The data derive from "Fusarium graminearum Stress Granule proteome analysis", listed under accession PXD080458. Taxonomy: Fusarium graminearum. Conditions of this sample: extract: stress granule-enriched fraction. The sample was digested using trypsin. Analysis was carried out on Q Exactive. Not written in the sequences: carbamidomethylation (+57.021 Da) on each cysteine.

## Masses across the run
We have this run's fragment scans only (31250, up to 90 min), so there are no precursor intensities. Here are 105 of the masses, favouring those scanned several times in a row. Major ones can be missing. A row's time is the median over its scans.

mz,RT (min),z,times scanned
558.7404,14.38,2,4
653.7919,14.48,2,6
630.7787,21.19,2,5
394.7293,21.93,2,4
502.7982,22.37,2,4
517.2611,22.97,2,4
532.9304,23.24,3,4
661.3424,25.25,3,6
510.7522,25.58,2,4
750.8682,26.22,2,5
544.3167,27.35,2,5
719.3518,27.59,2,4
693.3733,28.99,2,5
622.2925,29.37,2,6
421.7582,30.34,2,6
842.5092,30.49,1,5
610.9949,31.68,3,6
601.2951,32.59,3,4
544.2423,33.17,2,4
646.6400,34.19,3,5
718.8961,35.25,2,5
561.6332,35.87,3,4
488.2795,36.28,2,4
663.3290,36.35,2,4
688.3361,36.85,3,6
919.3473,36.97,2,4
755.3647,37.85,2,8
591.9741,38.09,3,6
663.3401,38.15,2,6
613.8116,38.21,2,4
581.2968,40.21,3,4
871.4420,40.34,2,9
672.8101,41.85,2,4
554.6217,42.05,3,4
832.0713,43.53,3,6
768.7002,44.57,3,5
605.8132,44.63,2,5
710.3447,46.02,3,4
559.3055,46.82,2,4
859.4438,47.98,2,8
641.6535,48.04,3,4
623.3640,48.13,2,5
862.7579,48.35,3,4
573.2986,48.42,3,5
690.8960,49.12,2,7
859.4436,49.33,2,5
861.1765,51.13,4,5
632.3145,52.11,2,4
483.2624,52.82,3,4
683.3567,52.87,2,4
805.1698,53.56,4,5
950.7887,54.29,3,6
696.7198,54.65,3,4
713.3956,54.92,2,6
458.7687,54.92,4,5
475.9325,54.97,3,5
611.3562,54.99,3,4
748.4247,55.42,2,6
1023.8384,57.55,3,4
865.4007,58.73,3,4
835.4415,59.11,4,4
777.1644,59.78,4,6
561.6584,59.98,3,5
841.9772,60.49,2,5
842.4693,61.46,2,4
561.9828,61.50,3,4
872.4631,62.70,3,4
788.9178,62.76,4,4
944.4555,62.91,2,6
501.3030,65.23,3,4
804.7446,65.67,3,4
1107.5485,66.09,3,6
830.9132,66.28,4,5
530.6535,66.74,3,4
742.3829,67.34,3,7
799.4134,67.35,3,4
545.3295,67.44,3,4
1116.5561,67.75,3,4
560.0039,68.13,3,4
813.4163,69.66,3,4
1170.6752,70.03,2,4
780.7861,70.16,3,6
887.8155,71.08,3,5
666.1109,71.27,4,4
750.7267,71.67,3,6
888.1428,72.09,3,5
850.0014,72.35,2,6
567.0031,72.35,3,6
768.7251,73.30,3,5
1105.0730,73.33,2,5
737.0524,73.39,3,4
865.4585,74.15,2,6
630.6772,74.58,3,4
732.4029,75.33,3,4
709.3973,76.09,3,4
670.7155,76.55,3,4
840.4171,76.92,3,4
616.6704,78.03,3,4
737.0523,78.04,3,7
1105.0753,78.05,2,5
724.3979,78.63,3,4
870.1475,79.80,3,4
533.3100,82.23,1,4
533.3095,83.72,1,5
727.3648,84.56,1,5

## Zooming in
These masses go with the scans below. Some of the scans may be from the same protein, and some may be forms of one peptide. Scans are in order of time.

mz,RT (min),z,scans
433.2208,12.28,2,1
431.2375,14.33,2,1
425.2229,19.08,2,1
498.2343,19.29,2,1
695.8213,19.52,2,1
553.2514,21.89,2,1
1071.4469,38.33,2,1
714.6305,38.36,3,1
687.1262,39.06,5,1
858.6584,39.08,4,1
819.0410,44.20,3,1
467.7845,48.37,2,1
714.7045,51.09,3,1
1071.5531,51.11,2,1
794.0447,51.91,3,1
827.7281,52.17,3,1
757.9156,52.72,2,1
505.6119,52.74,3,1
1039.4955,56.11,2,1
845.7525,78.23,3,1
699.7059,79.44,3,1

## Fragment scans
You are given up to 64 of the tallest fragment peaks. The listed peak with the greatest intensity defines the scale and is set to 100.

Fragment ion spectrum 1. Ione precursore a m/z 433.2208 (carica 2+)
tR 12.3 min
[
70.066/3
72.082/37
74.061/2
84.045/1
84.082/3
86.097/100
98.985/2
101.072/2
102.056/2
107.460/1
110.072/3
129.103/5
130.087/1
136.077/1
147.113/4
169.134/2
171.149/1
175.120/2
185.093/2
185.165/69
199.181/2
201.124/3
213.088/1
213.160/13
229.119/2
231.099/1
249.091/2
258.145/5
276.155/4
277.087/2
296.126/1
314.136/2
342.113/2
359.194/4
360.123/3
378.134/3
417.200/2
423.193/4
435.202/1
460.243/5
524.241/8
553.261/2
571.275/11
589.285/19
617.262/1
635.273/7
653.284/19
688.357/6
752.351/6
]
Peptide matches:
* LVETM(ox)EK - 99%
Peak assignments:
[
70.066/3 unassigned
72.082/37 Imm-V
74.061/2 Imm-T
84.045/1 Imm-E-18
84.082/3 Imm-K-17
86.097/100 Imm-L/I
98.985/2 unassigned
101.072/2 unassigned
102.056/2 Imm-E
107.460/1 unassigned
110.072/3 unassigned
129.103/5 y1-18
130.087/1 y1-17
136.077/1 unassigned
147.113/4 y1
169.134/2 unassigned
171.149/1 unassigned
175.120/2 unassigned
185.093/2 unassigned
185.165/69 a2
199.181/2 unassigned
201.124/3 int(VE-28)
213.088/1 int(ET-18)
213.160/13 b2
229.119/2 int(VE)
231.099/1 int(ET)
249.091/2 int(TM(ox))
258.145/5 y2-18
276.155/4 y2
277.087/2 int(M(ox)E)
296.126/1 unassigned
314.136/2 unassigned
342.113/2 unassigned
359.194/4 y3-64
360.123/3 int(ETM(ox)-18)
378.134/3 int(ETM(ox))
417.200/2 unassigned
423.193/4 y3
435.202/1 unassigned
460.243/5 y4-64
524.241/8 y4
553.261/2 unassigned
571.275/11 unassigned
589.285/19 y5-64
617.262/1 unassigned
635.273/7 y5-18
653.284/19 y5
688.357/6 y6-64
752.351/6 y6
]

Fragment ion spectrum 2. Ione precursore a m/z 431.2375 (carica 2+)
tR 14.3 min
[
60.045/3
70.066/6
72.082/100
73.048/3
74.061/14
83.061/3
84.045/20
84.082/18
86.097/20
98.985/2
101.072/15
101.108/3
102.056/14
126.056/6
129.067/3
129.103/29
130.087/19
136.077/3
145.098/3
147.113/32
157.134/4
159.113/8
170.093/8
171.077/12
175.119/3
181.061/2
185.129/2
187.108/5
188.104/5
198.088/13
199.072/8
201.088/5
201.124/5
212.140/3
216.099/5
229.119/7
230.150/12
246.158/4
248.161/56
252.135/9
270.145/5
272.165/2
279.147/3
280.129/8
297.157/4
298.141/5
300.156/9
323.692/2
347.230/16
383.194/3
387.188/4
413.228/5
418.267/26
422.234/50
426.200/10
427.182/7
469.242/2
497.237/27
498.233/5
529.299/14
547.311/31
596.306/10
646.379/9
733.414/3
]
Peptide matches:
* QSVEAVTK - 99%
Peak assignments:
[
60.045/3 Imm-S
70.066/6 unassigned
72.082/100 Imm-V
73.048/3 unassigned
74.061/14 Imm-T
83.061/3 unassigned
84.045/20 Imm-E-18
84.082/18 Imm-K-17
86.097/20 unassigned
98.985/2 unassigned
101.072/15 a1
101.108/3 Imm-K
102.056/14 Imm-E
126.056/6 unassigned
129.067/3 unassigned
129.103/29 y1-18
130.087/19 y1-17
136.077/3 unassigned
145.098/3 unassigned
147.113/32 y1
157.134/4 unassigned
159.113/8 int(SV-28)
170.093/8 unassigned
171.077/12 unassigned
175.119/3 unassigned
181.061/2 unassigned
185.129/2 unassigned
187.108/5 int(SV)
188.104/5 a2
198.088/13 b2-18
199.072/8 b2-17
201.088/5 int(EA)
201.124/5 y4-17^2
212.140/3 unassigned
216.099/5 b2
229.119/7 int(VE)
230.150/12 y2-18
246.158/4 unassigned
248.161/56 y2
252.135/9 unassigned
270.145/5 unassigned
272.165/2 unassigned
279.147/3 unassigned
280.129/8 unassigned
297.157/4 b3-18
298.141/5 b3-17
300.156/9 int(VEA)
323.692/2 y6^2
347.230/16 y3
383.194/3 unassigned
387.188/4 int(SVEA)
413.228/5 unassigned
418.267/26 y4
422.234/50 precursor-18^2
426.200/10 b4-18
427.182/7 b4-17
469.242/2 unassigned
497.237/27 b5-18
498.233/5 unassigned
529.299/14 y5-18
547.311/31 y5
596.306/10 b6-18
646.379/9 y6
733.414/3 y7
]

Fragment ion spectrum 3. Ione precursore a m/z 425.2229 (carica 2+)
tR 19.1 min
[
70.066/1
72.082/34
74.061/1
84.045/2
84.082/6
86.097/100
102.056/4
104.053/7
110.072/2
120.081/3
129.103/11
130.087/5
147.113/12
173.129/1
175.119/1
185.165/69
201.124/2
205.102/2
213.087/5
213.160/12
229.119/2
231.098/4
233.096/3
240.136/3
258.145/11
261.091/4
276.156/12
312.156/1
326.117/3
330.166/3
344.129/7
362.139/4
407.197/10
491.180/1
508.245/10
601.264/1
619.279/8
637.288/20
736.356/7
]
Against scan 1, the neutral mass is about 16.00 Da lighter. The peaks in common include that scan's b2, y1 and y2. Moved by the same mass: scan 1's y3 to 407.197, y4 to 508.245, y5 to 637.288, y6 to 736.356.
Peptide matches:
* LVETMEK - 99%
Peak assignments:
[
70.066/1 unassigned
72.082/34 Imm-V
74.061/1 Imm-T
84.045/2 Imm-E-18
84.082/6 Imm-K-17
86.097/100 Imm-L/I
102.056/4 Imm-E
104.053/7 Imm-M
110.072/2 unassigned
120.081/3 unassigned
129.103/11 y1-18
130.087/5 y1-17
147.113/12 y1
173.129/1 unassigned
175.119/1 unassigned
185.165/69 a2
201.124/2 int(VE-28)
205.102/2 int(TM-28)
213.087/5 int(ET-18)
213.160/12 b2
229.119/2 int(VE)
231.098/4 int(ET)
233.096/3 int(TM)
240.136/3 unassigned
258.145/11 y2-18
261.091/4 int(ME)
276.156/12 y2
312.156/1 int(VET-18)
326.117/3 unassigned
330.166/3 int(VET)
344.129/7 int(ETM-18)
362.139/4 int(ETM)
407.197/10 y3
491.180/1 int(ETME)
508.245/10 y4
601.264/1 unassigned
619.279/8 y5-18
637.288/20 y5
736.356/7 y6
]

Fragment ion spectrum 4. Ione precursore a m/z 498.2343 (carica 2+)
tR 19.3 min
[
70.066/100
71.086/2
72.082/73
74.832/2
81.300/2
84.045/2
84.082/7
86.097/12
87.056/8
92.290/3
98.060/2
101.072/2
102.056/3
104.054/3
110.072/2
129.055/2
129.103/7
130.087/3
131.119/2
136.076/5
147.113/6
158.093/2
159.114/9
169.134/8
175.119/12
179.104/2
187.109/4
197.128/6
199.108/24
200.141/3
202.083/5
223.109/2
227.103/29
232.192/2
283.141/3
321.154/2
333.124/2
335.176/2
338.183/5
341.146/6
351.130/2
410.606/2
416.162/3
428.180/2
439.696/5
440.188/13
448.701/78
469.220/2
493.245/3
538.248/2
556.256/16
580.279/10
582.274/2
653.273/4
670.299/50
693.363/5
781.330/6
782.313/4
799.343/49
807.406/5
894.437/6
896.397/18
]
Peptide matches:
* VPENSMYR - 99%
Peak assignments:
[
70.066/100 Imm-P
71.086/2 unassigned
72.082/73 Imm-V
74.832/2 unassigned
81.300/2 unassigned
84.045/2 Imm-E-18
84.082/7 unassigned
86.097/12 unassigned
87.056/8 Imm-N
92.290/3 unassigned
98.060/2 unassigned
101.072/2 unassigned
102.056/3 Imm-E
104.054/3 Imm-M
110.072/2 unassigned
129.055/2 unassigned
129.103/7 unassigned
130.087/3 unassigned
131.119/2 unassigned
136.076/5 Imm-Y
147.113/6 unassigned
158.093/2 y1-17
159.114/9 unassigned
169.134/8 a2
175.119/12 y1
179.104/2 unassigned
187.109/4 unassigned
197.128/6 b2
199.108/24 int(PE-28)
200.141/3 unassigned
202.083/5 int(NS)
223.109/2 unassigned
227.103/29 int(PE)
232.192/2 unassigned
283.141/3 unassigned
321.154/2 y2-17
333.124/2 int(NSM)
335.176/2 unassigned
338.183/5 y2
341.146/6 int(PEN)
351.130/2 unassigned
410.606/2 unassigned
416.162/3 unassigned
428.180/2 int(PENS)
439.696/5 y7-18^2
440.188/13 y7-17^2
448.701/78 y7^2
469.220/2 y3
493.245/3 unassigned
538.248/2 y4-18
556.256/16 y4
580.279/10 unassigned
582.274/2 unassigned
653.273/4 y5-17
670.299/50 y5
693.363/5 unassigned
781.330/6 y6-18
782.313/4 y6-17
799.343/49 y6
807.406/5 unassigned
894.437/6 unassigned
896.397/18 y7
]

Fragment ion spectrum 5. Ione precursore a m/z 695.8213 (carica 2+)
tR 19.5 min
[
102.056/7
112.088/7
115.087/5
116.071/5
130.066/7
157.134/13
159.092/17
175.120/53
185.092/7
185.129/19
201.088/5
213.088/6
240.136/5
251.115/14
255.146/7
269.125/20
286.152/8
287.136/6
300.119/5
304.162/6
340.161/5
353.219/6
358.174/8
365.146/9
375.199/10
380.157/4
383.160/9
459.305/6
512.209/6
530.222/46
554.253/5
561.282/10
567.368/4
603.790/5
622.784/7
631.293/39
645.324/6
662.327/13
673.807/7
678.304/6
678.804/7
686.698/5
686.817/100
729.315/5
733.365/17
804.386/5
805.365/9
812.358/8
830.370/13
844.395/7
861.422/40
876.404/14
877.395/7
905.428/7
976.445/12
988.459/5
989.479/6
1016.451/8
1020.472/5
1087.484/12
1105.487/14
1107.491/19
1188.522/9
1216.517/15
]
Peptide matches:
* EREDQATWAER - 99%
Peak assignments:
[
102.056/7 a1
112.088/7 Imm-R-17
115.087/5 unassigned
116.071/5 unassigned
130.066/7 unassigned
157.134/13 unassigned
159.092/17 Imm-W
175.120/53 y1
185.092/7 unassigned
185.129/19 unassigned
201.088/5 int(AE)
213.088/6 unassigned
240.136/5 unassigned
251.115/14 unassigned
255.146/7 unassigned
269.125/20 b2-17
286.152/8 b2
287.136/6 y2-17
300.119/5 unassigned
304.162/6 y2
340.161/5 unassigned
353.219/6 unassigned
358.174/8 y3-17
365.146/9 unassigned
375.199/10 y3
380.157/4 unassigned
383.160/9 unassigned
459.305/6 unassigned
512.209/6 b4-18
530.222/46 b4
554.253/5 unassigned
561.282/10 y4
567.368/4 unassigned
603.790/5 unassigned
622.784/7 y10-17^2
631.293/39 unassigned
645.324/6 unassigned
662.327/13 y5
673.807/7 unassigned
678.304/6 unassigned
678.804/7 unassigned
686.698/5 unassigned
686.817/100 precursor-18^2
729.315/5 b6
733.365/17 y6
804.386/5 unassigned
805.365/9 unassigned
812.358/8 b7-18
830.370/13 b7
844.395/7 y7-17
861.422/40 y7
876.404/14 unassigned
877.395/7 unassigned
905.428/7 unassigned
976.445/12 y8
988.459/5 unassigned
989.479/6 unassigned
1016.451/8 b8
1020.472/5 unassigned
1087.484/12 b9
1105.487/14 y9
1107.491/19 unassigned
1188.522/9 unassigned
1216.517/15 b10
]

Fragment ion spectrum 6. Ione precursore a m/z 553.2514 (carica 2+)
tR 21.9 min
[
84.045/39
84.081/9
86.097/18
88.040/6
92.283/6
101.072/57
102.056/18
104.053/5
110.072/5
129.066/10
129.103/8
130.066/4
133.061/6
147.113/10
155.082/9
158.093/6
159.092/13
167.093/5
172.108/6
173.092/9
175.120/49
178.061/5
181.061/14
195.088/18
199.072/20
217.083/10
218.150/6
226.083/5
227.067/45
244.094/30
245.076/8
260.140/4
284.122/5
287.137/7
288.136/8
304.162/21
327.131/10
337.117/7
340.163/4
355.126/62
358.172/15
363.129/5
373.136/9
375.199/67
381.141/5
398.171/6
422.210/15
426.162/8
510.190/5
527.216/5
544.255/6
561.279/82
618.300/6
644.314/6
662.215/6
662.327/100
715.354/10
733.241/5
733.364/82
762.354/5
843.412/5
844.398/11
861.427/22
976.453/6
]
Compared with scan 5, this peptide measures about 285.14 Da lighter. Shared peaks include that scan's y1, y2, y3, y4, y5, y6, y7 and y8. Moved by the same mass: scan 5's b4 to 245.076 (b2 here).
Peptide matches:
* EDQATWAER - 99%
Peak assignments:
[
84.045/39 Imm-E-18
84.081/9 unassigned
86.097/18 unassigned
88.040/6 Imm-D
92.283/6 unassigned
101.072/57 Imm-Q
102.056/18 a1
104.053/5 unassigned
110.072/5 unassigned
129.066/10 unassigned
129.103/8 unassigned
130.066/4 unassigned
133.061/6 unassigned
147.113/10 unassigned
155.082/9 int(AT-18)
158.093/6 y1-17
159.092/13 Imm-W
167.093/5 unassigned
172.108/6 unassigned
173.092/9 int(AT)
175.120/49 y1
178.061/5 unassigned
181.061/14 unassigned
195.088/18 unassigned
199.072/20 unassigned
217.083/10 a2
218.150/6 unassigned
226.083/5 unassigned
227.067/45 b2-18
244.094/30 int(DQ)
245.076/8 b2
260.140/4 int(TW-28)
284.122/5 unassigned
287.137/7 y2-17
288.136/8 int(TW)
304.162/21 y2
327.131/10 unassigned
337.117/7 unassigned
340.163/4 unassigned
355.126/62 b3-18
358.172/15 y3-17
363.129/5 unassigned
373.136/9 b3
375.199/67 y3
381.141/5 unassigned
398.171/6 unassigned
422.210/15 y7-18^2
426.162/8 b4-18
510.190/5 unassigned
527.216/5 b5-18
544.255/6 y4-17
561.279/82 y4
618.300/6 unassigned
644.314/6 y5-18
662.215/6 unassigned
662.327/100 y5
715.354/10 y6-18
733.241/5 unassigned
733.364/82 y6
762.354/5 unassigned
843.412/5 y7-18
844.398/11 y7-17
861.427/22 y7
976.453/6 y8
]

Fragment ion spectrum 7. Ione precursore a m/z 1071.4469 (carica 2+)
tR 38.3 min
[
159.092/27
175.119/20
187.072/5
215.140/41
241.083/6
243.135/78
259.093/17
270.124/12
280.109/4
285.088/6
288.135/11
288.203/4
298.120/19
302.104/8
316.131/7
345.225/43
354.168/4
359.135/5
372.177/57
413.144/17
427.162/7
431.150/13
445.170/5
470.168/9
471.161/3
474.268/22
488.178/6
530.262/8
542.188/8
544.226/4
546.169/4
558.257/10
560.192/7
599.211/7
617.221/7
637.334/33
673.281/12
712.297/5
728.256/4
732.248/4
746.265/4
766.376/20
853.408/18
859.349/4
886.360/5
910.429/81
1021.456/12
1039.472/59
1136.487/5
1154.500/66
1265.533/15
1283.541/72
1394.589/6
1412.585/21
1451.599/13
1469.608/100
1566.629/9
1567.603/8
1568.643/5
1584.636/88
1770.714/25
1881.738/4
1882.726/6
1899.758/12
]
Peptide matches:
* IEEWDGEEDEGSEYEGIR - 99%
Peak assignments:
[
159.092/27 Imm-W
175.119/20 y1
187.072/5 int(GE)
215.140/41 a2
241.083/6 int(EE-18)
243.135/78 b2
259.093/17 int(EE)
270.124/12 unassigned
280.109/4 unassigned
285.088/6 unassigned
288.135/11 int(EW-28)
288.203/4 y2
298.120/19 int(EW-18)
302.104/8 unassigned
316.131/7 int(EW)
345.225/43 y3
354.168/4 b3-18
359.135/5 int(WDG)
372.177/57 b3
413.144/17 unassigned
427.162/7 int(EEW-18)
431.150/13 unassigned
445.170/5 int(EEW)
470.168/9 unassigned
471.161/3 unassigned
474.268/22 y4
488.178/6 int(EWDG)
530.262/8 a4
542.188/8 unassigned
544.226/4 unassigned
546.169/4 unassigned
558.257/10 b4
560.192/7 unassigned
599.211/7 unassigned
617.221/7 unassigned
637.334/33 y5
673.281/12 b5
712.297/5 b6-18
728.256/4 unassigned
732.248/4 unassigned
746.265/4 unassigned
766.376/20 y6
853.408/18 y7
859.349/4 b7
886.360/5 unassigned
910.429/81 y8
1021.456/12 y9-18
1039.472/59 y9
1136.487/5 y10-18
1154.500/66 y10
1265.533/15 y11-18
1283.541/72 y11
1394.589/6 unassigned
1412.585/21 y12
1451.599/13 y13-18
1469.608/100 y13
1566.629/9 y14-18
1567.603/8 y14-17
1568.643/5 unassigned
1584.636/88 y14
1770.714/25 y15
1881.738/4 y16-18
1882.726/6 y16-17
1899.758/12 y16
]

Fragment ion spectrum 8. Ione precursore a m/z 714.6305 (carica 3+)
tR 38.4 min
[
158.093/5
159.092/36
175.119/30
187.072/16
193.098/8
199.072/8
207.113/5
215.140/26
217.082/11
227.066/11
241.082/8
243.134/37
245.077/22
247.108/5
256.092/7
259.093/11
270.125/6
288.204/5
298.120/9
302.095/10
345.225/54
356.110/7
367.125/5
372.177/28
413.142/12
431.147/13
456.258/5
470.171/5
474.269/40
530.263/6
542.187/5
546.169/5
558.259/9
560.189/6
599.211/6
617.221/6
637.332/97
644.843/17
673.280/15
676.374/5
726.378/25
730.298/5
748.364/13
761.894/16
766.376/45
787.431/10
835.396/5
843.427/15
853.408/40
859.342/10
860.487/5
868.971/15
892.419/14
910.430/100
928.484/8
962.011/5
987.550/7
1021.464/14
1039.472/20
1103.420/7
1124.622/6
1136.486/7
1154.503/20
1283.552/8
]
The same neutral mass as scan 7, at another charge and at about the same time. Shared peaks include scan 7's y4, y5, y6, y7, y8, y9, y10 and y11.
Peptide matches:
* IEEWDGEEDEGSEYEGIR - 99%
Peak assignments:
[
158.093/5 y1-17
159.092/36 Imm-W
175.119/30 y1
187.072/16 int(GE)
193.098/8 unassigned
199.072/8 int(SE-18)
207.113/5 unassigned
215.140/26 a2
217.082/11 int(SE)
227.066/11 int(ED-18)
241.082/8 int(EE-18)
243.134/37 b2
245.077/22 int(ED)
247.108/5 unassigned
256.092/7 unassigned
259.093/11 int(EE)
270.125/6 unassigned
288.204/5 y2
298.120/9 unassigned
302.095/10 unassigned
345.225/54 y3
356.110/7 unassigned
367.125/5 unassigned
372.177/28 b3
413.142/12 unassigned
431.147/13 unassigned
456.258/5 y4-18
470.171/5 unassigned
474.269/40 y4
530.263/6 a4
542.187/5 unassigned
546.169/5 unassigned
558.259/9 b4
560.189/6 unassigned
599.211/6 unassigned
617.221/6 unassigned
637.332/97 y5
644.843/17 unassigned
673.280/15 b5
676.374/5 unassigned
726.378/25 unassigned
730.298/5 unassigned
748.364/13 y6-18
761.894/16 unassigned
766.376/45 y6
787.431/10 unassigned
835.396/5 y7-18
843.427/15 unassigned
853.408/40 y7
859.342/10 b7
860.487/5 unassigned
868.971/15 unassigned
892.419/14 y8-18
910.430/100 y8
928.484/8 unassigned
962.011/5 unassigned
987.550/7 unassigned
1021.464/14 y9-18
1039.472/20 y9
1103.420/7 b9
1124.622/6 unassigned
1136.486/7 y10-18
1154.503/20 y10
1283.552/8 y11
]

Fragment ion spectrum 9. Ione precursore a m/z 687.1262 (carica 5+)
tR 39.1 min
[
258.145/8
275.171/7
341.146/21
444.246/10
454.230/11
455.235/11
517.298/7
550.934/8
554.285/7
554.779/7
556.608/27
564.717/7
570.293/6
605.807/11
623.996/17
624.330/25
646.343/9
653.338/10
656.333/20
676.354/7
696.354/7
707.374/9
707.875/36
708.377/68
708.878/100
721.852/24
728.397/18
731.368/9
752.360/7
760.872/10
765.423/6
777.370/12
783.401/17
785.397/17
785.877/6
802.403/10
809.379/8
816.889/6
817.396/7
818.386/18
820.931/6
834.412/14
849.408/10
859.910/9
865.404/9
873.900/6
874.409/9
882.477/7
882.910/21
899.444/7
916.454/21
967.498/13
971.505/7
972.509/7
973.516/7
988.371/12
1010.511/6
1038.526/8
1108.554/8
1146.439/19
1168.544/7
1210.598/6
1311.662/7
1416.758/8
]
Peptide matches:
* KPLEDHEKVEWEDEPQMTAEQVHELEQK - 99%
Peak assignments:
[
258.145/8 y2-17
275.171/7 y2
341.146/21 unassigned
444.246/10 unassigned
454.230/11 unassigned
455.235/11 unassigned
517.298/7 y4
550.934/8 unassigned
554.285/7 unassigned
554.779/7 unassigned
556.608/27 y14^3
564.717/7 unassigned
570.293/6 y9^2
605.807/11 y10^2
623.996/17 unassigned
624.330/25 unassigned
646.343/9 y5
653.338/10 unassigned
656.333/20 y11^2
676.354/7 unassigned
696.354/7 b11^2
707.374/9 unassigned
707.875/36 unassigned
708.377/68 unassigned
708.878/100 unassigned
721.852/24 y12^2
728.397/18 unassigned
731.368/9 unassigned
752.360/7 b12-17^2
760.872/10 b12^2
765.423/6 unassigned
777.370/12 y13-17^2
783.401/17 y6
785.397/17 unassigned
785.877/6 y13^2
802.403/10 unassigned
809.379/8 b13-18^2
816.889/6 unassigned
817.396/7 unassigned
818.386/18 b13^2
820.931/6 unassigned
834.412/14 y14^2
849.408/10 b7
859.910/9 unassigned
865.404/9 unassigned
873.900/6 b14-18^2
874.409/9 unassigned
882.477/7 y7
882.910/21 b14^2
899.444/7 unassigned
916.454/21 unassigned
967.498/13 unassigned
971.505/7 unassigned
972.509/7 unassigned
973.516/7 unassigned
988.371/12 unassigned
1010.511/6 unassigned
1038.526/8 unassigned
1108.554/8 unassigned
1146.439/19 unassigned
1168.544/7 unassigned
1210.598/6 y10
1311.662/7 y11
1416.758/8 unassigned
]

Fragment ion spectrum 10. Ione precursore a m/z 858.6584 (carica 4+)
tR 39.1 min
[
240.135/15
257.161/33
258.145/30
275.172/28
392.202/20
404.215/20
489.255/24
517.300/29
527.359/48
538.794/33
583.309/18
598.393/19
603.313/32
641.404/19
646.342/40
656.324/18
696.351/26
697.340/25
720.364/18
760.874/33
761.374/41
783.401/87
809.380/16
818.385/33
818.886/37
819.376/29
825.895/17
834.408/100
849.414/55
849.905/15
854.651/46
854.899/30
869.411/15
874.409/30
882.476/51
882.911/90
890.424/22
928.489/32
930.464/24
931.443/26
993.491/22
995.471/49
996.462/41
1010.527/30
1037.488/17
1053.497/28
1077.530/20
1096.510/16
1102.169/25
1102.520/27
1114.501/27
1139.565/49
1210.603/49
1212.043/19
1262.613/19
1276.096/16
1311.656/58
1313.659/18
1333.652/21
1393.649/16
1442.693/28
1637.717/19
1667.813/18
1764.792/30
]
The same neutral mass as scan 9, in a different charge state and at about the same time. Shared peaks include that scan's y4, y5, y6, y7, y10, y11, y11^2 and y14^2.
Peptide matches:
* KPLEDHEKVEWEDEPQMTAEQVHELEQK - 99%
Peak assignments:
[
240.135/15 unassigned
257.161/33 y2-18
258.145/30 y2-17
275.172/28 y2
392.202/20 y6^2
404.215/20 y3
489.255/24 b8^2
517.300/29 y4
527.359/48 unassigned
538.794/33 b9^2
583.309/18 b5
598.393/19 unassigned
603.313/32 b10^2
641.404/19 unassigned
646.342/40 y5
656.324/18 y11^2
696.351/26 b11^2
697.340/25 unassigned
720.364/18 b6
760.874/33 b12^2
761.374/41 b12^2 iso1
783.401/87 y6
809.380/16 b13-18^2
818.385/33 b13^2
818.886/37 b13^2 iso1
819.376/29 unassigned
825.895/17 y14-17^2
834.408/100 y14^2
849.414/55 b7
849.905/15 unassigned
854.651/46 unassigned
854.899/30 unassigned
869.411/15 unassigned
874.409/30 b14-17^2
882.476/51 y7
882.911/90 b14^2
890.424/22 y15-17^2
928.489/32 unassigned
930.464/24 unassigned
931.443/26 b15^2
993.491/22 y8-17
995.471/49 b16^2
996.462/41 unassigned
1010.527/30 y8
1037.488/17 unassigned
1053.497/28 unassigned
1077.530/20 unassigned
1096.510/16 unassigned
1102.169/25 unassigned
1102.520/27 b18-18^2
1114.501/27 unassigned
1139.565/49 y9
1210.603/49 y10
1212.043/19 unassigned
1262.613/19 unassigned
1276.096/16 unassigned
1311.656/58 y11
1313.659/18 unassigned
1333.652/21 unassigned
1393.649/16 b23^2
1442.693/28 y12
1637.717/19 unassigned
1667.813/18 y14
1764.792/30 b14
]

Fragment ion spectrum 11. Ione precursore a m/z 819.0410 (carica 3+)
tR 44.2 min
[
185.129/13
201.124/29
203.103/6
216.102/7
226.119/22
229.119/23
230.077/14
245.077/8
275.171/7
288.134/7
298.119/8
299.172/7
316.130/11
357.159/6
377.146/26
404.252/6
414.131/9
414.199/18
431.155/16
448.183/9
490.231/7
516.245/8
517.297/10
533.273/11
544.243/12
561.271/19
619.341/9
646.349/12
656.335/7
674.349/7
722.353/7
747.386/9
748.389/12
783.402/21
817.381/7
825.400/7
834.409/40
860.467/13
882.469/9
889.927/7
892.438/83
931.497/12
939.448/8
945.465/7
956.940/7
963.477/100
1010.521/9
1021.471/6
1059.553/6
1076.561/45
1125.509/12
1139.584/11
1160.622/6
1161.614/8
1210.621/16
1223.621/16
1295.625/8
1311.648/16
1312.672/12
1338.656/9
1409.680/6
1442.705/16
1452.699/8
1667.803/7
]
Compared with scan 9, this peptide measures about 976.49 Da lighter. Shared peaks include scan 9's y4, y5, y6, y7, y10, y11, y11^2 and y14^2.
Peptide matches:
* VEWEDEPQMTAEQVHELEQK - 99%
Peak assignments:
[
185.129/13 unassigned
201.124/29 a2
203.103/6 unassigned
216.102/7 unassigned
226.119/22 unassigned
229.119/23 b2
230.077/14 unassigned
245.077/8 unassigned
275.171/7 y2
288.134/7 unassigned
298.119/8 unassigned
299.172/7 unassigned
316.130/11 unassigned
357.159/6 int(PQM)
377.146/26 unassigned
404.252/6 unassigned
414.131/9 unassigned
414.199/18 unassigned
431.155/16 int(WED)
448.183/9 unassigned
490.231/7 unassigned
516.245/8 a4
517.297/10 y4
533.273/11 unassigned
544.243/12 b4
561.271/19 unassigned
619.341/9 unassigned
646.349/12 y5
656.335/7 y11^2
674.349/7 unassigned
722.353/7 unassigned
747.386/9 unassigned
748.389/12 unassigned
783.402/21 y6
817.381/7 unassigned
825.400/7 y14-18^2
834.409/40 y14^2
860.467/13 unassigned
882.469/9 y7
889.927/7 y15-18^2
892.438/83 unassigned
931.497/12 unassigned
939.448/8 unassigned
945.465/7 unassigned
956.940/7 unassigned
963.477/100 unassigned
1010.521/9 y8
1021.471/6 unassigned
1059.553/6 unassigned
1076.561/45 unassigned
1125.509/12 unassigned
1139.584/11 y9
1160.622/6 unassigned
1161.614/8 unassigned
1210.621/16 y10
1223.621/16 unassigned
1295.625/8 unassigned
1311.648/16 y11
1312.672/12 unassigned
1338.656/9 unassigned
1409.680/6 unassigned
1442.705/16 y12
1452.699/8 unassigned
1667.803/7 y14
]

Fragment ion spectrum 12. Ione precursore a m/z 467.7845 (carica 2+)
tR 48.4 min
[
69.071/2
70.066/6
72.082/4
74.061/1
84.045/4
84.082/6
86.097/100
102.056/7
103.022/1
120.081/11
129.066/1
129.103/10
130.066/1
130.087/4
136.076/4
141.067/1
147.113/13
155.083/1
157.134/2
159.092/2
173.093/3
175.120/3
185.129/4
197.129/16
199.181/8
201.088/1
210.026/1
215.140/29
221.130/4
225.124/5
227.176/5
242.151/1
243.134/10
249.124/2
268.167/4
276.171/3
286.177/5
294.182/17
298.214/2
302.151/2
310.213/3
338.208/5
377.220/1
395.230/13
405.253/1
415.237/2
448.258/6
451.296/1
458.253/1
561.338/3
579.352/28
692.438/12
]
Peptide matches:
* ELILATFK - 99%
Peak assignments:
[
69.071/2 unassigned
70.066/6 unassigned
72.082/4 unassigned
74.061/1 Imm-T
84.045/4 Imm-E-18
84.082/6 Imm-K-17
86.097/100 Imm-L/I
102.056/7 a1
103.022/1 unassigned
120.081/11 Imm-F
129.066/1 unassigned
129.103/10 y1-18
130.066/1 unassigned
130.087/4 y1-17
136.076/4 unassigned
141.067/1 unassigned
147.113/13 y1
155.083/1 int(AT-18)
157.134/2 int(LA-28)
159.092/2 unassigned
173.093/3 int(AT)
175.120/3 unassigned
185.129/4 int(LA)
197.129/16 unassigned
199.181/8 int(LI-28)
201.088/1 unassigned
210.026/1 unassigned
215.140/29 a2
221.130/4 int(TF-28)
225.124/5 b2-18
227.176/5 int(LI)
242.151/1 unassigned
243.134/10 b2
249.124/2 int(TF)
268.167/4 int(LAT-18)
276.171/3 y2-18
286.177/5 int(LAT)
294.182/17 y2
298.214/2 int(ILA)
302.151/2 unassigned
310.213/3 unassigned
338.208/5 b3-18
377.220/1 y3-18
395.230/13 y3
405.253/1 unassigned
415.237/2 unassigned
448.258/6 y4-18
451.296/1 b4-18
458.253/1 unassigned
561.338/3 y5-18
579.352/28 y5
692.438/12 y6
]

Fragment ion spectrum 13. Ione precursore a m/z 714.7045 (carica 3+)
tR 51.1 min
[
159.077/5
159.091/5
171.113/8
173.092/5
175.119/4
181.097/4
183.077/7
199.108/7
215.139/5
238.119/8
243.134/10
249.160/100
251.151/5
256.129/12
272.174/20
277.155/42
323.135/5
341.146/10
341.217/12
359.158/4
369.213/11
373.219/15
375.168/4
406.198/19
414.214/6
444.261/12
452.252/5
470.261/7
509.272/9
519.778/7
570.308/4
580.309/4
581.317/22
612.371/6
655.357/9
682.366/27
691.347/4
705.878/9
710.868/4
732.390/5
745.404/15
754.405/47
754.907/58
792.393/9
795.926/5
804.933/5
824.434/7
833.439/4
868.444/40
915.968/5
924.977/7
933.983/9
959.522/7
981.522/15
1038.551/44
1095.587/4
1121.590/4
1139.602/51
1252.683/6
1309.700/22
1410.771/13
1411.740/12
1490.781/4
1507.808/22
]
Peptide matches:
* YLEAGTPTGLTGLWTHATPR - 99%
Peak assignments:
[
159.077/5 int(GT)
159.091/5 Imm-W
171.113/8 int(GL)
173.092/5 int(AT)
175.119/4 y1
181.097/4 int(TP-18)
183.077/7 unassigned
199.108/7 int(TP)
215.139/5 int(LT)
238.119/8 int(GTP-18)
243.134/10 int(LE)
249.160/100 a2
251.151/5 unassigned
256.129/12 int(GTP)
272.174/20 y2
277.155/42 b2
323.135/5 unassigned
341.146/10 unassigned
341.217/12 unassigned
359.158/4 int(EAGT)
369.213/11 int(PTGL)
373.219/15 y3
375.168/4 unassigned
406.198/19 b3
414.214/6 unassigned
444.261/12 y4
452.252/5 unassigned
470.261/7 int(PTGLT)
509.272/9 unassigned
519.778/7 y9^2
570.308/4 y10^2
580.309/4 unassigned
581.317/22 y5
612.371/6 unassigned
655.357/9 y12^2
682.366/27 y6
691.347/4 unassigned
705.878/9 y13^2
710.868/4 unassigned
732.390/5 unassigned
745.404/15 y14-18^2
754.405/47 y14^2
754.907/58 y14^2 iso1
792.393/9 unassigned
795.926/5 y15-18^2
804.933/5 y15^2
824.434/7 y16-18^2
833.439/4 y16^2
868.444/40 y7
915.968/5 unassigned
924.977/7 y18-17^2
933.983/9 unassigned
959.522/7 unassigned
981.522/15 y8
1038.551/44 y9
1095.587/4 unassigned
1121.590/4 y10-18
1139.602/51 y10
1252.683/6 y11
1309.700/22 y12
1410.771/13 y13
1411.740/12 unassigned
1490.781/4 y14-17
1507.808/22 y14
]

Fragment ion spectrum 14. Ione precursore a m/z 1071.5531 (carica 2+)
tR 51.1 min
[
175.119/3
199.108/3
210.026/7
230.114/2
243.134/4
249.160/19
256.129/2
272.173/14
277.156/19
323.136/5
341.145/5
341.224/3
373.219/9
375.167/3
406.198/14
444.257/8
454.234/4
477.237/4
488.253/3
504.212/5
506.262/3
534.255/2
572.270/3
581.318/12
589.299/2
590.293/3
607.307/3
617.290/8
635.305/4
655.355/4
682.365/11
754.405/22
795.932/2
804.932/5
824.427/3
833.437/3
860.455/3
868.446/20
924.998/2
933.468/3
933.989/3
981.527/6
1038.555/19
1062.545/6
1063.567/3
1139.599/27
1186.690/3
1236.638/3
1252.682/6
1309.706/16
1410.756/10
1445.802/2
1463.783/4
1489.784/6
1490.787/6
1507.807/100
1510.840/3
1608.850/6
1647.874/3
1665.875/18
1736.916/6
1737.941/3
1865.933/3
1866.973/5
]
Same neutral mass as scan 13, at another charge and at about the same time. Shared peaks include that scan's y11, y12, y12^2, y13, y14, y14^2, y15^2 and y16^2.
Peptide matches:
* YLEAGTPTGLTGLWTHATPR - 99%
Peak assignments:
[
175.119/3 y1
199.108/3 int(TP)
210.026/7 unassigned
230.114/2 int(AGT)
243.134/4 int(LE)
249.160/19 a2
256.129/2 int(GTP)
272.173/14 y2
277.156/19 b2
323.136/5 unassigned
341.145/5 unassigned
341.224/3 unassigned
373.219/9 y3
375.167/3 unassigned
406.198/14 b3
444.257/8 y4
454.234/4 unassigned
477.237/4 b4
488.253/3 unassigned
504.212/5 unassigned
506.262/3 a5
534.255/2 b5
572.270/3 unassigned
581.318/12 y5
589.299/2 unassigned
590.293/3 unassigned
607.307/3 a6
617.290/8 b6-18
635.305/4 b6
655.355/4 y12^2
682.365/11 y6
754.405/22 y14^2
795.932/2 y15-18^2
804.932/5 y15^2
824.427/3 y16-18^2
833.437/3 y16^2
860.455/3 y17-17^2
868.446/20 y7
924.998/2 unassigned
933.468/3 unassigned
933.989/3 unassigned
981.527/6 y8
1038.555/19 y9
1062.545/6 precursor-18^2
1063.567/3 unassigned
1139.599/27 y10
1186.690/3 unassigned
1236.638/3 unassigned
1252.682/6 y11
1309.706/16 y12
1410.756/10 y13
1445.802/2 unassigned
1463.783/4 unassigned
1489.784/6 y14-18
1490.787/6 y14-17
1507.807/100 y14
1510.840/3 unassigned
1608.850/6 y15
1647.874/3 y16-18
1665.875/18 y16
1736.916/6 y17
1737.941/3 unassigned
1865.933/3 y18
1866.973/5 unassigned
]

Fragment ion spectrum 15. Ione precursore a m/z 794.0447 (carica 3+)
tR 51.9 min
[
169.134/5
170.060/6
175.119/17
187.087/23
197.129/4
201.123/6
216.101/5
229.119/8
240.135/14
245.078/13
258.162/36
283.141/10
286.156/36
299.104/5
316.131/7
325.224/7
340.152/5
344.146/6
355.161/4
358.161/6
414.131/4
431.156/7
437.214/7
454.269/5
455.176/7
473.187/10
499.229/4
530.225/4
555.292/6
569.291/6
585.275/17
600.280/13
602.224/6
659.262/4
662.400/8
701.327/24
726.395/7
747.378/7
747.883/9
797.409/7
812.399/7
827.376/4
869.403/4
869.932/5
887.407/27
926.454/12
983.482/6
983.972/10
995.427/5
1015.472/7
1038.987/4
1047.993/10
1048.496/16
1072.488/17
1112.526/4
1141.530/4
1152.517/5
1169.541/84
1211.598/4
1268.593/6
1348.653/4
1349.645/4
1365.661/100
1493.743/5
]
Peptide matches:
* VWEDLDEKPVPGQWTYFDR - 98%
Peak assignments:
[
169.134/5 int(PV-28)
170.060/6 unassigned
175.119/17 y1
187.087/23 unassigned
197.129/4 int(PV)
201.123/6 int(DL-28)
216.101/5 unassigned
229.119/8 int(DL)
240.135/14 unassigned
245.078/13 int(ED)
258.162/36 a2
283.141/10 int(PGQ)
286.156/36 b2
299.104/5 unassigned
316.131/7 int(WE)
325.224/7 int(KPV)
340.152/5 int(EDL-18)
344.146/6 int(DLD)
355.161/4 unassigned
358.161/6 int(EDL)
414.131/4 unassigned
431.156/7 int(WED)
437.214/7 y3
454.269/5 int(EKPV)
455.176/7 unassigned
473.187/10 int(EDLD)
499.229/4 b8-18^2
530.225/4 b4
555.292/6 unassigned
569.291/6 unassigned
585.275/17 y9^2
600.280/13 y4
602.224/6 unassigned
659.262/4 unassigned
662.400/8 unassigned
701.327/24 y5
726.395/7 unassigned
747.378/7 b13^2
747.883/9 b13^2 iso1
797.409/7 unassigned
812.399/7 unassigned
827.376/4 unassigned
869.403/4 unassigned
869.932/5 unassigned
887.407/27 y6
926.454/12 unassigned
983.482/6 y16^2
983.972/10 unassigned
995.427/5 unassigned
1015.472/7 b8
1038.987/4 y17-18^2
1047.993/10 y17^2
1048.496/16 y17^2 iso1
1072.488/17 y8
1112.526/4 b9
1141.530/4 unassigned
1152.517/5 y9-17
1169.541/84 y9
1211.598/4 b10
1268.593/6 y10
1348.653/4 b12-17
1349.645/4 b12-17 iso1
1365.661/100 b12
1493.743/5 b13
]

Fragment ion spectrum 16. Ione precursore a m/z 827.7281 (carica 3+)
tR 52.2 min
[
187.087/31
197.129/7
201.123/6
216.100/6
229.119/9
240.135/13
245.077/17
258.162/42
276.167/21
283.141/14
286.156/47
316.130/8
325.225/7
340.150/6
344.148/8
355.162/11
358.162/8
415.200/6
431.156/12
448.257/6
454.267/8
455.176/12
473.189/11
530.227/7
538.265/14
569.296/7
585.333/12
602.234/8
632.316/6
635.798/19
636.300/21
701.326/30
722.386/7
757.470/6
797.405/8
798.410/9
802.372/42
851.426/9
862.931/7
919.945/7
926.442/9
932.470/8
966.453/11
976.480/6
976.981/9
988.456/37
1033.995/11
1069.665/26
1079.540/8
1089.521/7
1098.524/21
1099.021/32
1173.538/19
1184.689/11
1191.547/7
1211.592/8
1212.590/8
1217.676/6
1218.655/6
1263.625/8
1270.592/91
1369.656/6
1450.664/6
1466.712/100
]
Against scan 15, this peptide measures about 101.05 Da heavier. The peaks in common include scan 15's b2, b4 and b10. Moved by the same mass: scan 15's y1 to 276.167 (y2 here), y3 to 538.265 (y4 here), y4 to 701.326 (y5 here), y5 to 802.372 (y6 here), y6 to 988.456 (y7 here).
Peptide matches:
* VWEDLDEKPVPGQWTYFDRT - 99%
Peak assignments:
[
187.087/31 unassigned
197.129/7 int(PV)
201.123/6 int(DL-28)
216.100/6 unassigned
229.119/9 int(DL)
240.135/13 unassigned
245.077/17 int(ED)
258.162/42 a2
276.167/21 y2
283.141/14 int(PGQ)
286.156/47 b2
316.130/8 int(WE)
325.225/7 int(KPV)
340.150/6 int(EDL-18)
344.148/8 int(DLD)
355.162/11 unassigned
358.162/8 int(EDL)
415.200/6 b3
431.156/12 int(WED)
448.257/6 unassigned
454.267/8 int(EKPV)
455.176/12 unassigned
473.189/11 int(EDLD)
530.227/7 b4
538.265/14 y4
569.296/7 unassigned
585.333/12 unassigned
602.234/8 unassigned
632.316/6 unassigned
635.798/19 y10^2
636.300/21 y10^2 iso1
701.326/30 y5
722.386/7 unassigned
757.470/6 unassigned
797.405/8 unassigned
798.410/9 unassigned
802.372/42 y6
851.426/9 unassigned
862.931/7 unassigned
919.945/7 y15^2
926.442/9 unassigned
932.470/8 unassigned
966.453/11 unassigned
976.480/6 y16^2
976.981/9 y16^2 iso1
988.456/37 y7
1033.995/11 y17^2
1069.665/26 unassigned
1079.540/8 unassigned
1089.521/7 y18-18^2
1098.524/21 y18^2
1099.021/32 y18^2 iso1
1173.538/19 y9
1184.689/11 unassigned
1191.547/7 unassigned
1211.592/8 b10
1212.590/8 b10 iso1
1217.676/6 unassigned
1218.655/6 unassigned
1263.625/8 unassigned
1270.592/91 y10
1369.656/6 y11
1450.664/6 unassigned
1466.712/100 y12
]

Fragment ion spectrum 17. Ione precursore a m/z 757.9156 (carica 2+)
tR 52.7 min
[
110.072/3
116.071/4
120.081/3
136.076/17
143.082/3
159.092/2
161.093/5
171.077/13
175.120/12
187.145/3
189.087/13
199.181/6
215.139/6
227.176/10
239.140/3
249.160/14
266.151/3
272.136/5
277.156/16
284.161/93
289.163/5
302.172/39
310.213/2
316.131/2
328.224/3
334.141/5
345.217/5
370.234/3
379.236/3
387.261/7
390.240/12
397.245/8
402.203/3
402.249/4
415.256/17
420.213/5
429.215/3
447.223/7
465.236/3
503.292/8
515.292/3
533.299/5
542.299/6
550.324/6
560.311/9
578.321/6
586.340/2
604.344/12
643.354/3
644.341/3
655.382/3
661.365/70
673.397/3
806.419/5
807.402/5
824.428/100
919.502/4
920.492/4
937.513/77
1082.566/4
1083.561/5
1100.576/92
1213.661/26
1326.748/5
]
Peptide matches:
* STLLYLYGTTLNR - 99%
Peak assignments:
[
110.072/3 unassigned
116.071/4 unassigned
120.081/3 unassigned
136.076/17 Imm-Y
143.082/3 unassigned
159.092/2 unassigned
161.093/5 a2
171.077/13 b2-18
175.120/12 y1
187.145/3 int(TL-28)
189.087/13 b2
199.181/6 int(LL-28)
215.139/6 int(TL)
227.176/10 int(LL)
239.140/3 unassigned
249.160/14 int(LY-28)
266.151/3 unassigned
272.136/5 y2-17
277.156/16 int(LY)
284.161/93 b3-18
289.163/5 y2
302.172/39 b3
310.213/2 int(TLL-18)
316.131/2 unassigned
328.224/3 int(TLL)
334.141/5 unassigned
345.217/5 unassigned
370.234/3 unassigned
379.236/3 unassigned
387.261/7 a4
390.240/12 int(LLY)
397.245/8 b4-18
402.203/3 unassigned
402.249/4 y3
415.256/17 b4
420.213/5 unassigned
429.215/3 unassigned
447.223/7 unassigned
465.236/3 unassigned
503.292/8 y4
515.292/3 unassigned
533.299/5 unassigned
542.299/6 unassigned
550.324/6 a5
560.311/9 b5-18
578.321/6 b5
586.340/2 unassigned
604.344/12 y5
643.354/3 y6-18
644.341/3 y6-17
655.382/3 unassigned
661.365/70 y6
673.397/3 b6-18
806.419/5 y7-18
807.402/5 y7-17
824.428/100 y7
919.502/4 y8-18
920.492/4 y8-17
937.513/77 y8
1082.566/4 y9-18
1083.561/5 y9-18 iso1
1100.576/92 y9
1213.661/26 y10
1326.748/5 y11
]

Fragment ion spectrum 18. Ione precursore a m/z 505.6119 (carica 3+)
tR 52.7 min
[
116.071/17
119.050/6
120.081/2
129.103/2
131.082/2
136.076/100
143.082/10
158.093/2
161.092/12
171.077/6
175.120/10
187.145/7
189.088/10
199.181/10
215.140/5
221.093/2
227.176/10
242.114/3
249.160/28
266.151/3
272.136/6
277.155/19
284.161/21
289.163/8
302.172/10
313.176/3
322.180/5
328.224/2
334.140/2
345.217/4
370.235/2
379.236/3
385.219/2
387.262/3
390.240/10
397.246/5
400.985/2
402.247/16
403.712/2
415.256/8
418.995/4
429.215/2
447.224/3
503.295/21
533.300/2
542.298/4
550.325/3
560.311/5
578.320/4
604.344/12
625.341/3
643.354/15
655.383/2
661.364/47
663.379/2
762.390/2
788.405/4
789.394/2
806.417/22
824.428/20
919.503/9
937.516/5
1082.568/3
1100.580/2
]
Same neutral mass as scan 17, at another charge and at about the same time. The peaks in common include scan 17's y2, y3, y4, y5, y6, y7, y8 and y9.
Peptide matches:
* STLLYLYGTTLNR - 99%
Peak assignments:
[
116.071/17 unassigned
119.050/6 unassigned
120.081/2 unassigned
129.103/2 unassigned
131.082/2 unassigned
136.076/100 Imm-Y
143.082/10 unassigned
158.093/2 y1-17
161.092/12 a2
171.077/6 b2-18
175.120/10 y1
187.145/7 int(TL-28)
189.088/10 b2
199.181/10 int(LL-28)
215.140/5 int(TL)
221.093/2 int(YG)
227.176/10 int(LL)
242.114/3 unassigned
249.160/28 int(LY-28)
266.151/3 unassigned
272.136/6 y2-17
277.155/19 int(LY)
284.161/21 b3-18
289.163/8 y2
302.172/10 b3
313.176/3 unassigned
322.180/5 y6-18^2
328.224/2 int(TLL)
334.140/2 unassigned
345.217/4 unassigned
370.235/2 unassigned
379.236/3 unassigned
385.219/2 y3-17
387.262/3 a4
390.240/10 int(LLY)
397.246/5 b4-18
400.985/2 unassigned
402.247/16 y3
403.712/2 y7-18^2
415.256/8 b4
418.995/4 unassigned
429.215/2 unassigned
447.224/3 unassigned
503.295/21 y4
533.300/2 unassigned
542.298/4 unassigned
550.325/3 a5
560.311/5 b5-18
578.320/4 b5
604.344/12 y5
625.341/3 unassigned
643.354/15 y6-18
655.383/2 unassigned
661.364/47 y6
663.379/2 unassigned
762.390/2 unassigned
788.405/4 unassigned
789.394/2 unassigned
806.417/22 y7-18
824.428/20 y7
919.503/9 y8-18
937.516/5 y8
1082.568/3 y9-18
1100.580/2 y9
]

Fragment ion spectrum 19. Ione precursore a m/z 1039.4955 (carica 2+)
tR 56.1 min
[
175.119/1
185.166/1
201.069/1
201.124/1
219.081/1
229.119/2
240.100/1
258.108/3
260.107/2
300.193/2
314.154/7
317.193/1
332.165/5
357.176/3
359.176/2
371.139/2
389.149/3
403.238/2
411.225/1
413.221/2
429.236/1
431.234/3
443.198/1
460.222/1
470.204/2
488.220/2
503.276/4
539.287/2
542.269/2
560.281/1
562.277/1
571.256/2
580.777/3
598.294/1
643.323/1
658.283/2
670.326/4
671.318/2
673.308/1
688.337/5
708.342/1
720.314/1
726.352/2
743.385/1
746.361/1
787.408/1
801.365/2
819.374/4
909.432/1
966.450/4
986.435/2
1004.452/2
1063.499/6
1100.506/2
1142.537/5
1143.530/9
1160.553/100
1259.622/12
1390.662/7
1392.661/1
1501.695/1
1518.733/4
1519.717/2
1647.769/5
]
Peptide matches:
* MSLVEQMVPPGYNEWAAR - 99%
Peak assignments:
[
175.119/1 y1
185.166/1 unassigned
201.069/1 b2-18
201.124/1 int(SL)
219.081/1 b2
229.119/2 int(VE)
240.100/1 int(EQ-18)
258.108/3 int(EQ)
260.107/2 int(QM)
300.193/2 int(SLV)
314.154/7 b3-18
317.193/1 y3
332.165/5 b3
357.176/3 int(VEQ)
359.176/2 int(QMV)
371.139/2 int(EQM-18)
389.149/3 int(EQM)
403.238/2 a4
411.225/1 unassigned
413.221/2 b4-18
429.236/1 int(SLVE)
431.234/3 b4
443.198/1 unassigned
460.222/1 unassigned
470.204/2 unassigned
488.220/2 int(VEQM)
503.276/4 y4
539.287/2 unassigned
542.269/2 b5-18
560.281/1 b5
562.277/1 unassigned
571.256/2 unassigned
580.777/3 y10^2
598.294/1 unassigned
643.323/1 unassigned
658.283/2 int(PPGYNE)
670.326/4 b6-18
671.318/2 b6-17
673.308/1 unassigned
688.337/5 b6
708.342/1 unassigned
720.314/1 unassigned
726.352/2 unassigned
743.385/1 unassigned
746.361/1 y6
787.408/1 unassigned
801.365/2 b7-18
819.374/4 b7
909.432/1 y7
966.450/4 y8
986.435/2 unassigned
1004.452/2 unassigned
1063.499/6 y9
1100.506/2 unassigned
1142.537/5 y10-18
1143.530/9 y10-17
1160.553/100 y10
1259.622/12 y11
1390.662/7 y12
1392.661/1 unassigned
1501.695/1 y13-17
1518.733/4 y13
1519.717/2 unassigned
1647.769/5 y14
]

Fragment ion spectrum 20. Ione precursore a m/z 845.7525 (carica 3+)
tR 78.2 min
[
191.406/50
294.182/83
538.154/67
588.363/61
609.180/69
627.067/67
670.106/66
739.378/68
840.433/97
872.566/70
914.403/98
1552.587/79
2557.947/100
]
Peptide matches:
* GAMQSNDPLPLTVEELTASWFTK - 60%
* something unlisted - 40%
Peak assignments:
[
191.406/50 unassigned
294.182/83 unassigned
538.154/67 unassigned
588.363/61 unassigned
609.180/69 unassigned
627.067/67 unassigned
670.106/66 unassigned
739.378/68 y6
840.433/97 y7
872.566/70 unassigned
914.403/98 b9
1552.587/79 unassigned
2557.947/100 unassigned
]

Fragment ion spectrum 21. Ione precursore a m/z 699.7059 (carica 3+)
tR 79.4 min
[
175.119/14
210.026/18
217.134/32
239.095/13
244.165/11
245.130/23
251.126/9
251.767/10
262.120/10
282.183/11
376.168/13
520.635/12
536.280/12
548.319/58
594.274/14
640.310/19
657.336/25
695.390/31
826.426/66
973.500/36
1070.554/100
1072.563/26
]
Peptide matches:
* GGFNPALVASLPFMFPIYR - 99%
Peak assignments:
[
175.119/14 y1
210.026/18 unassigned
217.134/32 int(PF-28)
239.095/13 unassigned
244.165/11 unassigned
245.130/23 int(PF)
251.126/9 unassigned
251.767/10 unassigned
262.120/10 b3
282.183/11 int(PAL)
376.168/13 b4
520.635/12 unassigned
536.280/12 unassigned
548.319/58 y4
594.274/14 unassigned
640.310/19 b7-17
657.336/25 b7
695.390/31 y5
826.426/66 y6
973.500/36 y7
1070.554/100 y8
1072.563/26 unassigned
]

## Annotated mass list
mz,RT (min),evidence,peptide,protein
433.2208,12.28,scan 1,LVETM(ox)EK,NADH-ubiquinone oxidoreductase 29.9 kDa subunit (A0A2H3H8F2)
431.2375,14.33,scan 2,QSVEAVTK,NADH-ubiquinone oxidoreductase 29.9 kDa subunit (A0A2H3H8F2)
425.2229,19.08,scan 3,LVETMEK,NADH-ubiquinone oxidoreductase 29.9 kDa subunit (A0A2H3H8F2)
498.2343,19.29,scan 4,VPENSMYR,NADH-ubiquinone oxidoreductase 29.9 kDa subunit (A0A2H3H8F2)
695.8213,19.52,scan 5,EREDQATWAER,NADH-ubiquinone oxidoreductase 29.9 kDa subunit (A0A2H3H8F2)
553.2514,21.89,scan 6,EDQATWAER,NADH-ubiquinone oxidoreductase 29.9 kDa subunit (A0A2H3H8F2)
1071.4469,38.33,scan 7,IEEWDGEEDEGSEYEGIR,NADH-ubiquinone oxidoreductase 29.9 kDa subunit (A0A2H3H8F2)
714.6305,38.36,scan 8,IEEWDGEEDEGSEYEGIR,NADH-ubiquinone oxidoreductase 29.9 kDa subunit (A0A2H3H8F2)
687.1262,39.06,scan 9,KPLEDHEKVEWEDEPQMTAEQVHELEQK,NADH-ubiquinone oxidoreductase 29.9 kDa subunit (A0A2H3H8F2)
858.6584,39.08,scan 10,KPLEDHEKVEWEDEPQMTAEQVHELEQK,NADH-ubiquinone oxidoreductase 29.9 kDa subunit (A0A2H3H8F2)
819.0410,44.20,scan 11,VEWEDEPQMTAEQVHELEQK,NADH-ubiquinone oxidoreductase 29.9 kDa subunit (A0A2H3H8F2)
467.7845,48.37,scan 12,ELILATFK,CHK kinase-like domain-containing protein (A0A2H3GUN1)
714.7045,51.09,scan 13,YLEAGTPTGLTGLWTHATPR,NADH-ubiquinone oxidoreductase 29.9 kDa subunit (A0A2H3H8F2)
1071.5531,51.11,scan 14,YLEAGTPTGLTGLWTHATPR,NADH-ubiquinone oxidoreductase 29.9 kDa subunit (A0A2H3H8F2)
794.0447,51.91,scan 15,VWEDLDEKPVPGQWTYFDR,NADH-ubiquinone oxidoreductase 29.9 kDa subunit (A0A2H3H8F2)
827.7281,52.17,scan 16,VWEDLDEKPVPGQWTYFDRT,NADH-ubiquinone oxidoreductase 29.9 kDa subunit (A0A2H3H8F2)
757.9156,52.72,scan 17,STLLYLYGTTLNR,NADH-ubiquinone oxidoreductase 29.9 kDa subunit (A0A2H3H8F2)
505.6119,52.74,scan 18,STLLYLYGTTLNR,NADH-ubiquinone oxidoreductase 29.9 kDa subunit (A0A2H3H8F2)
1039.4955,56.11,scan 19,MSLVEQMVPPGYNEWAAR,NADH-ubiquinone oxidoreductase 29.9 kDa subunit (A0A2H3H8F2)
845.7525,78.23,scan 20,GAMQSNDPLPLTVEELTASWFTK (uncertain),"CHK kinase-like domain-containing protein (A0A2H3GUN1), if the peptide is right"
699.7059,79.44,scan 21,GGFNPALVASLPFMFPIYR,CHK kinase-like domain-containing protein (A0A2H3GUN1)

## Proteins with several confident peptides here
- Scans 1, 2, 3, 4, 5, 6, 7, 8, 9, 10, 11, 13, 14, 15, 16, 17, 18 and 19: 13 peptides of NADH-ubiquinone oxidoreductase 29.9 kDa subunit (FUG_LOCUS511940, A0A2H3H8F2, Gibberella zeae). These scans cover residues 11-43, 47-62, 65-82, 129-146, 150-188, 207-213 and 216-235 of its 235 residues.
- Scans 12 and 21: 2 peptides of CHK kinase-like domain-containing protein (FUG_LOCUS133044, A0A2H3GUN1, Gibberella zeae). These scans cover residues 65-83 and 205-212 of its 349 residues. Scan 20 may belong here too.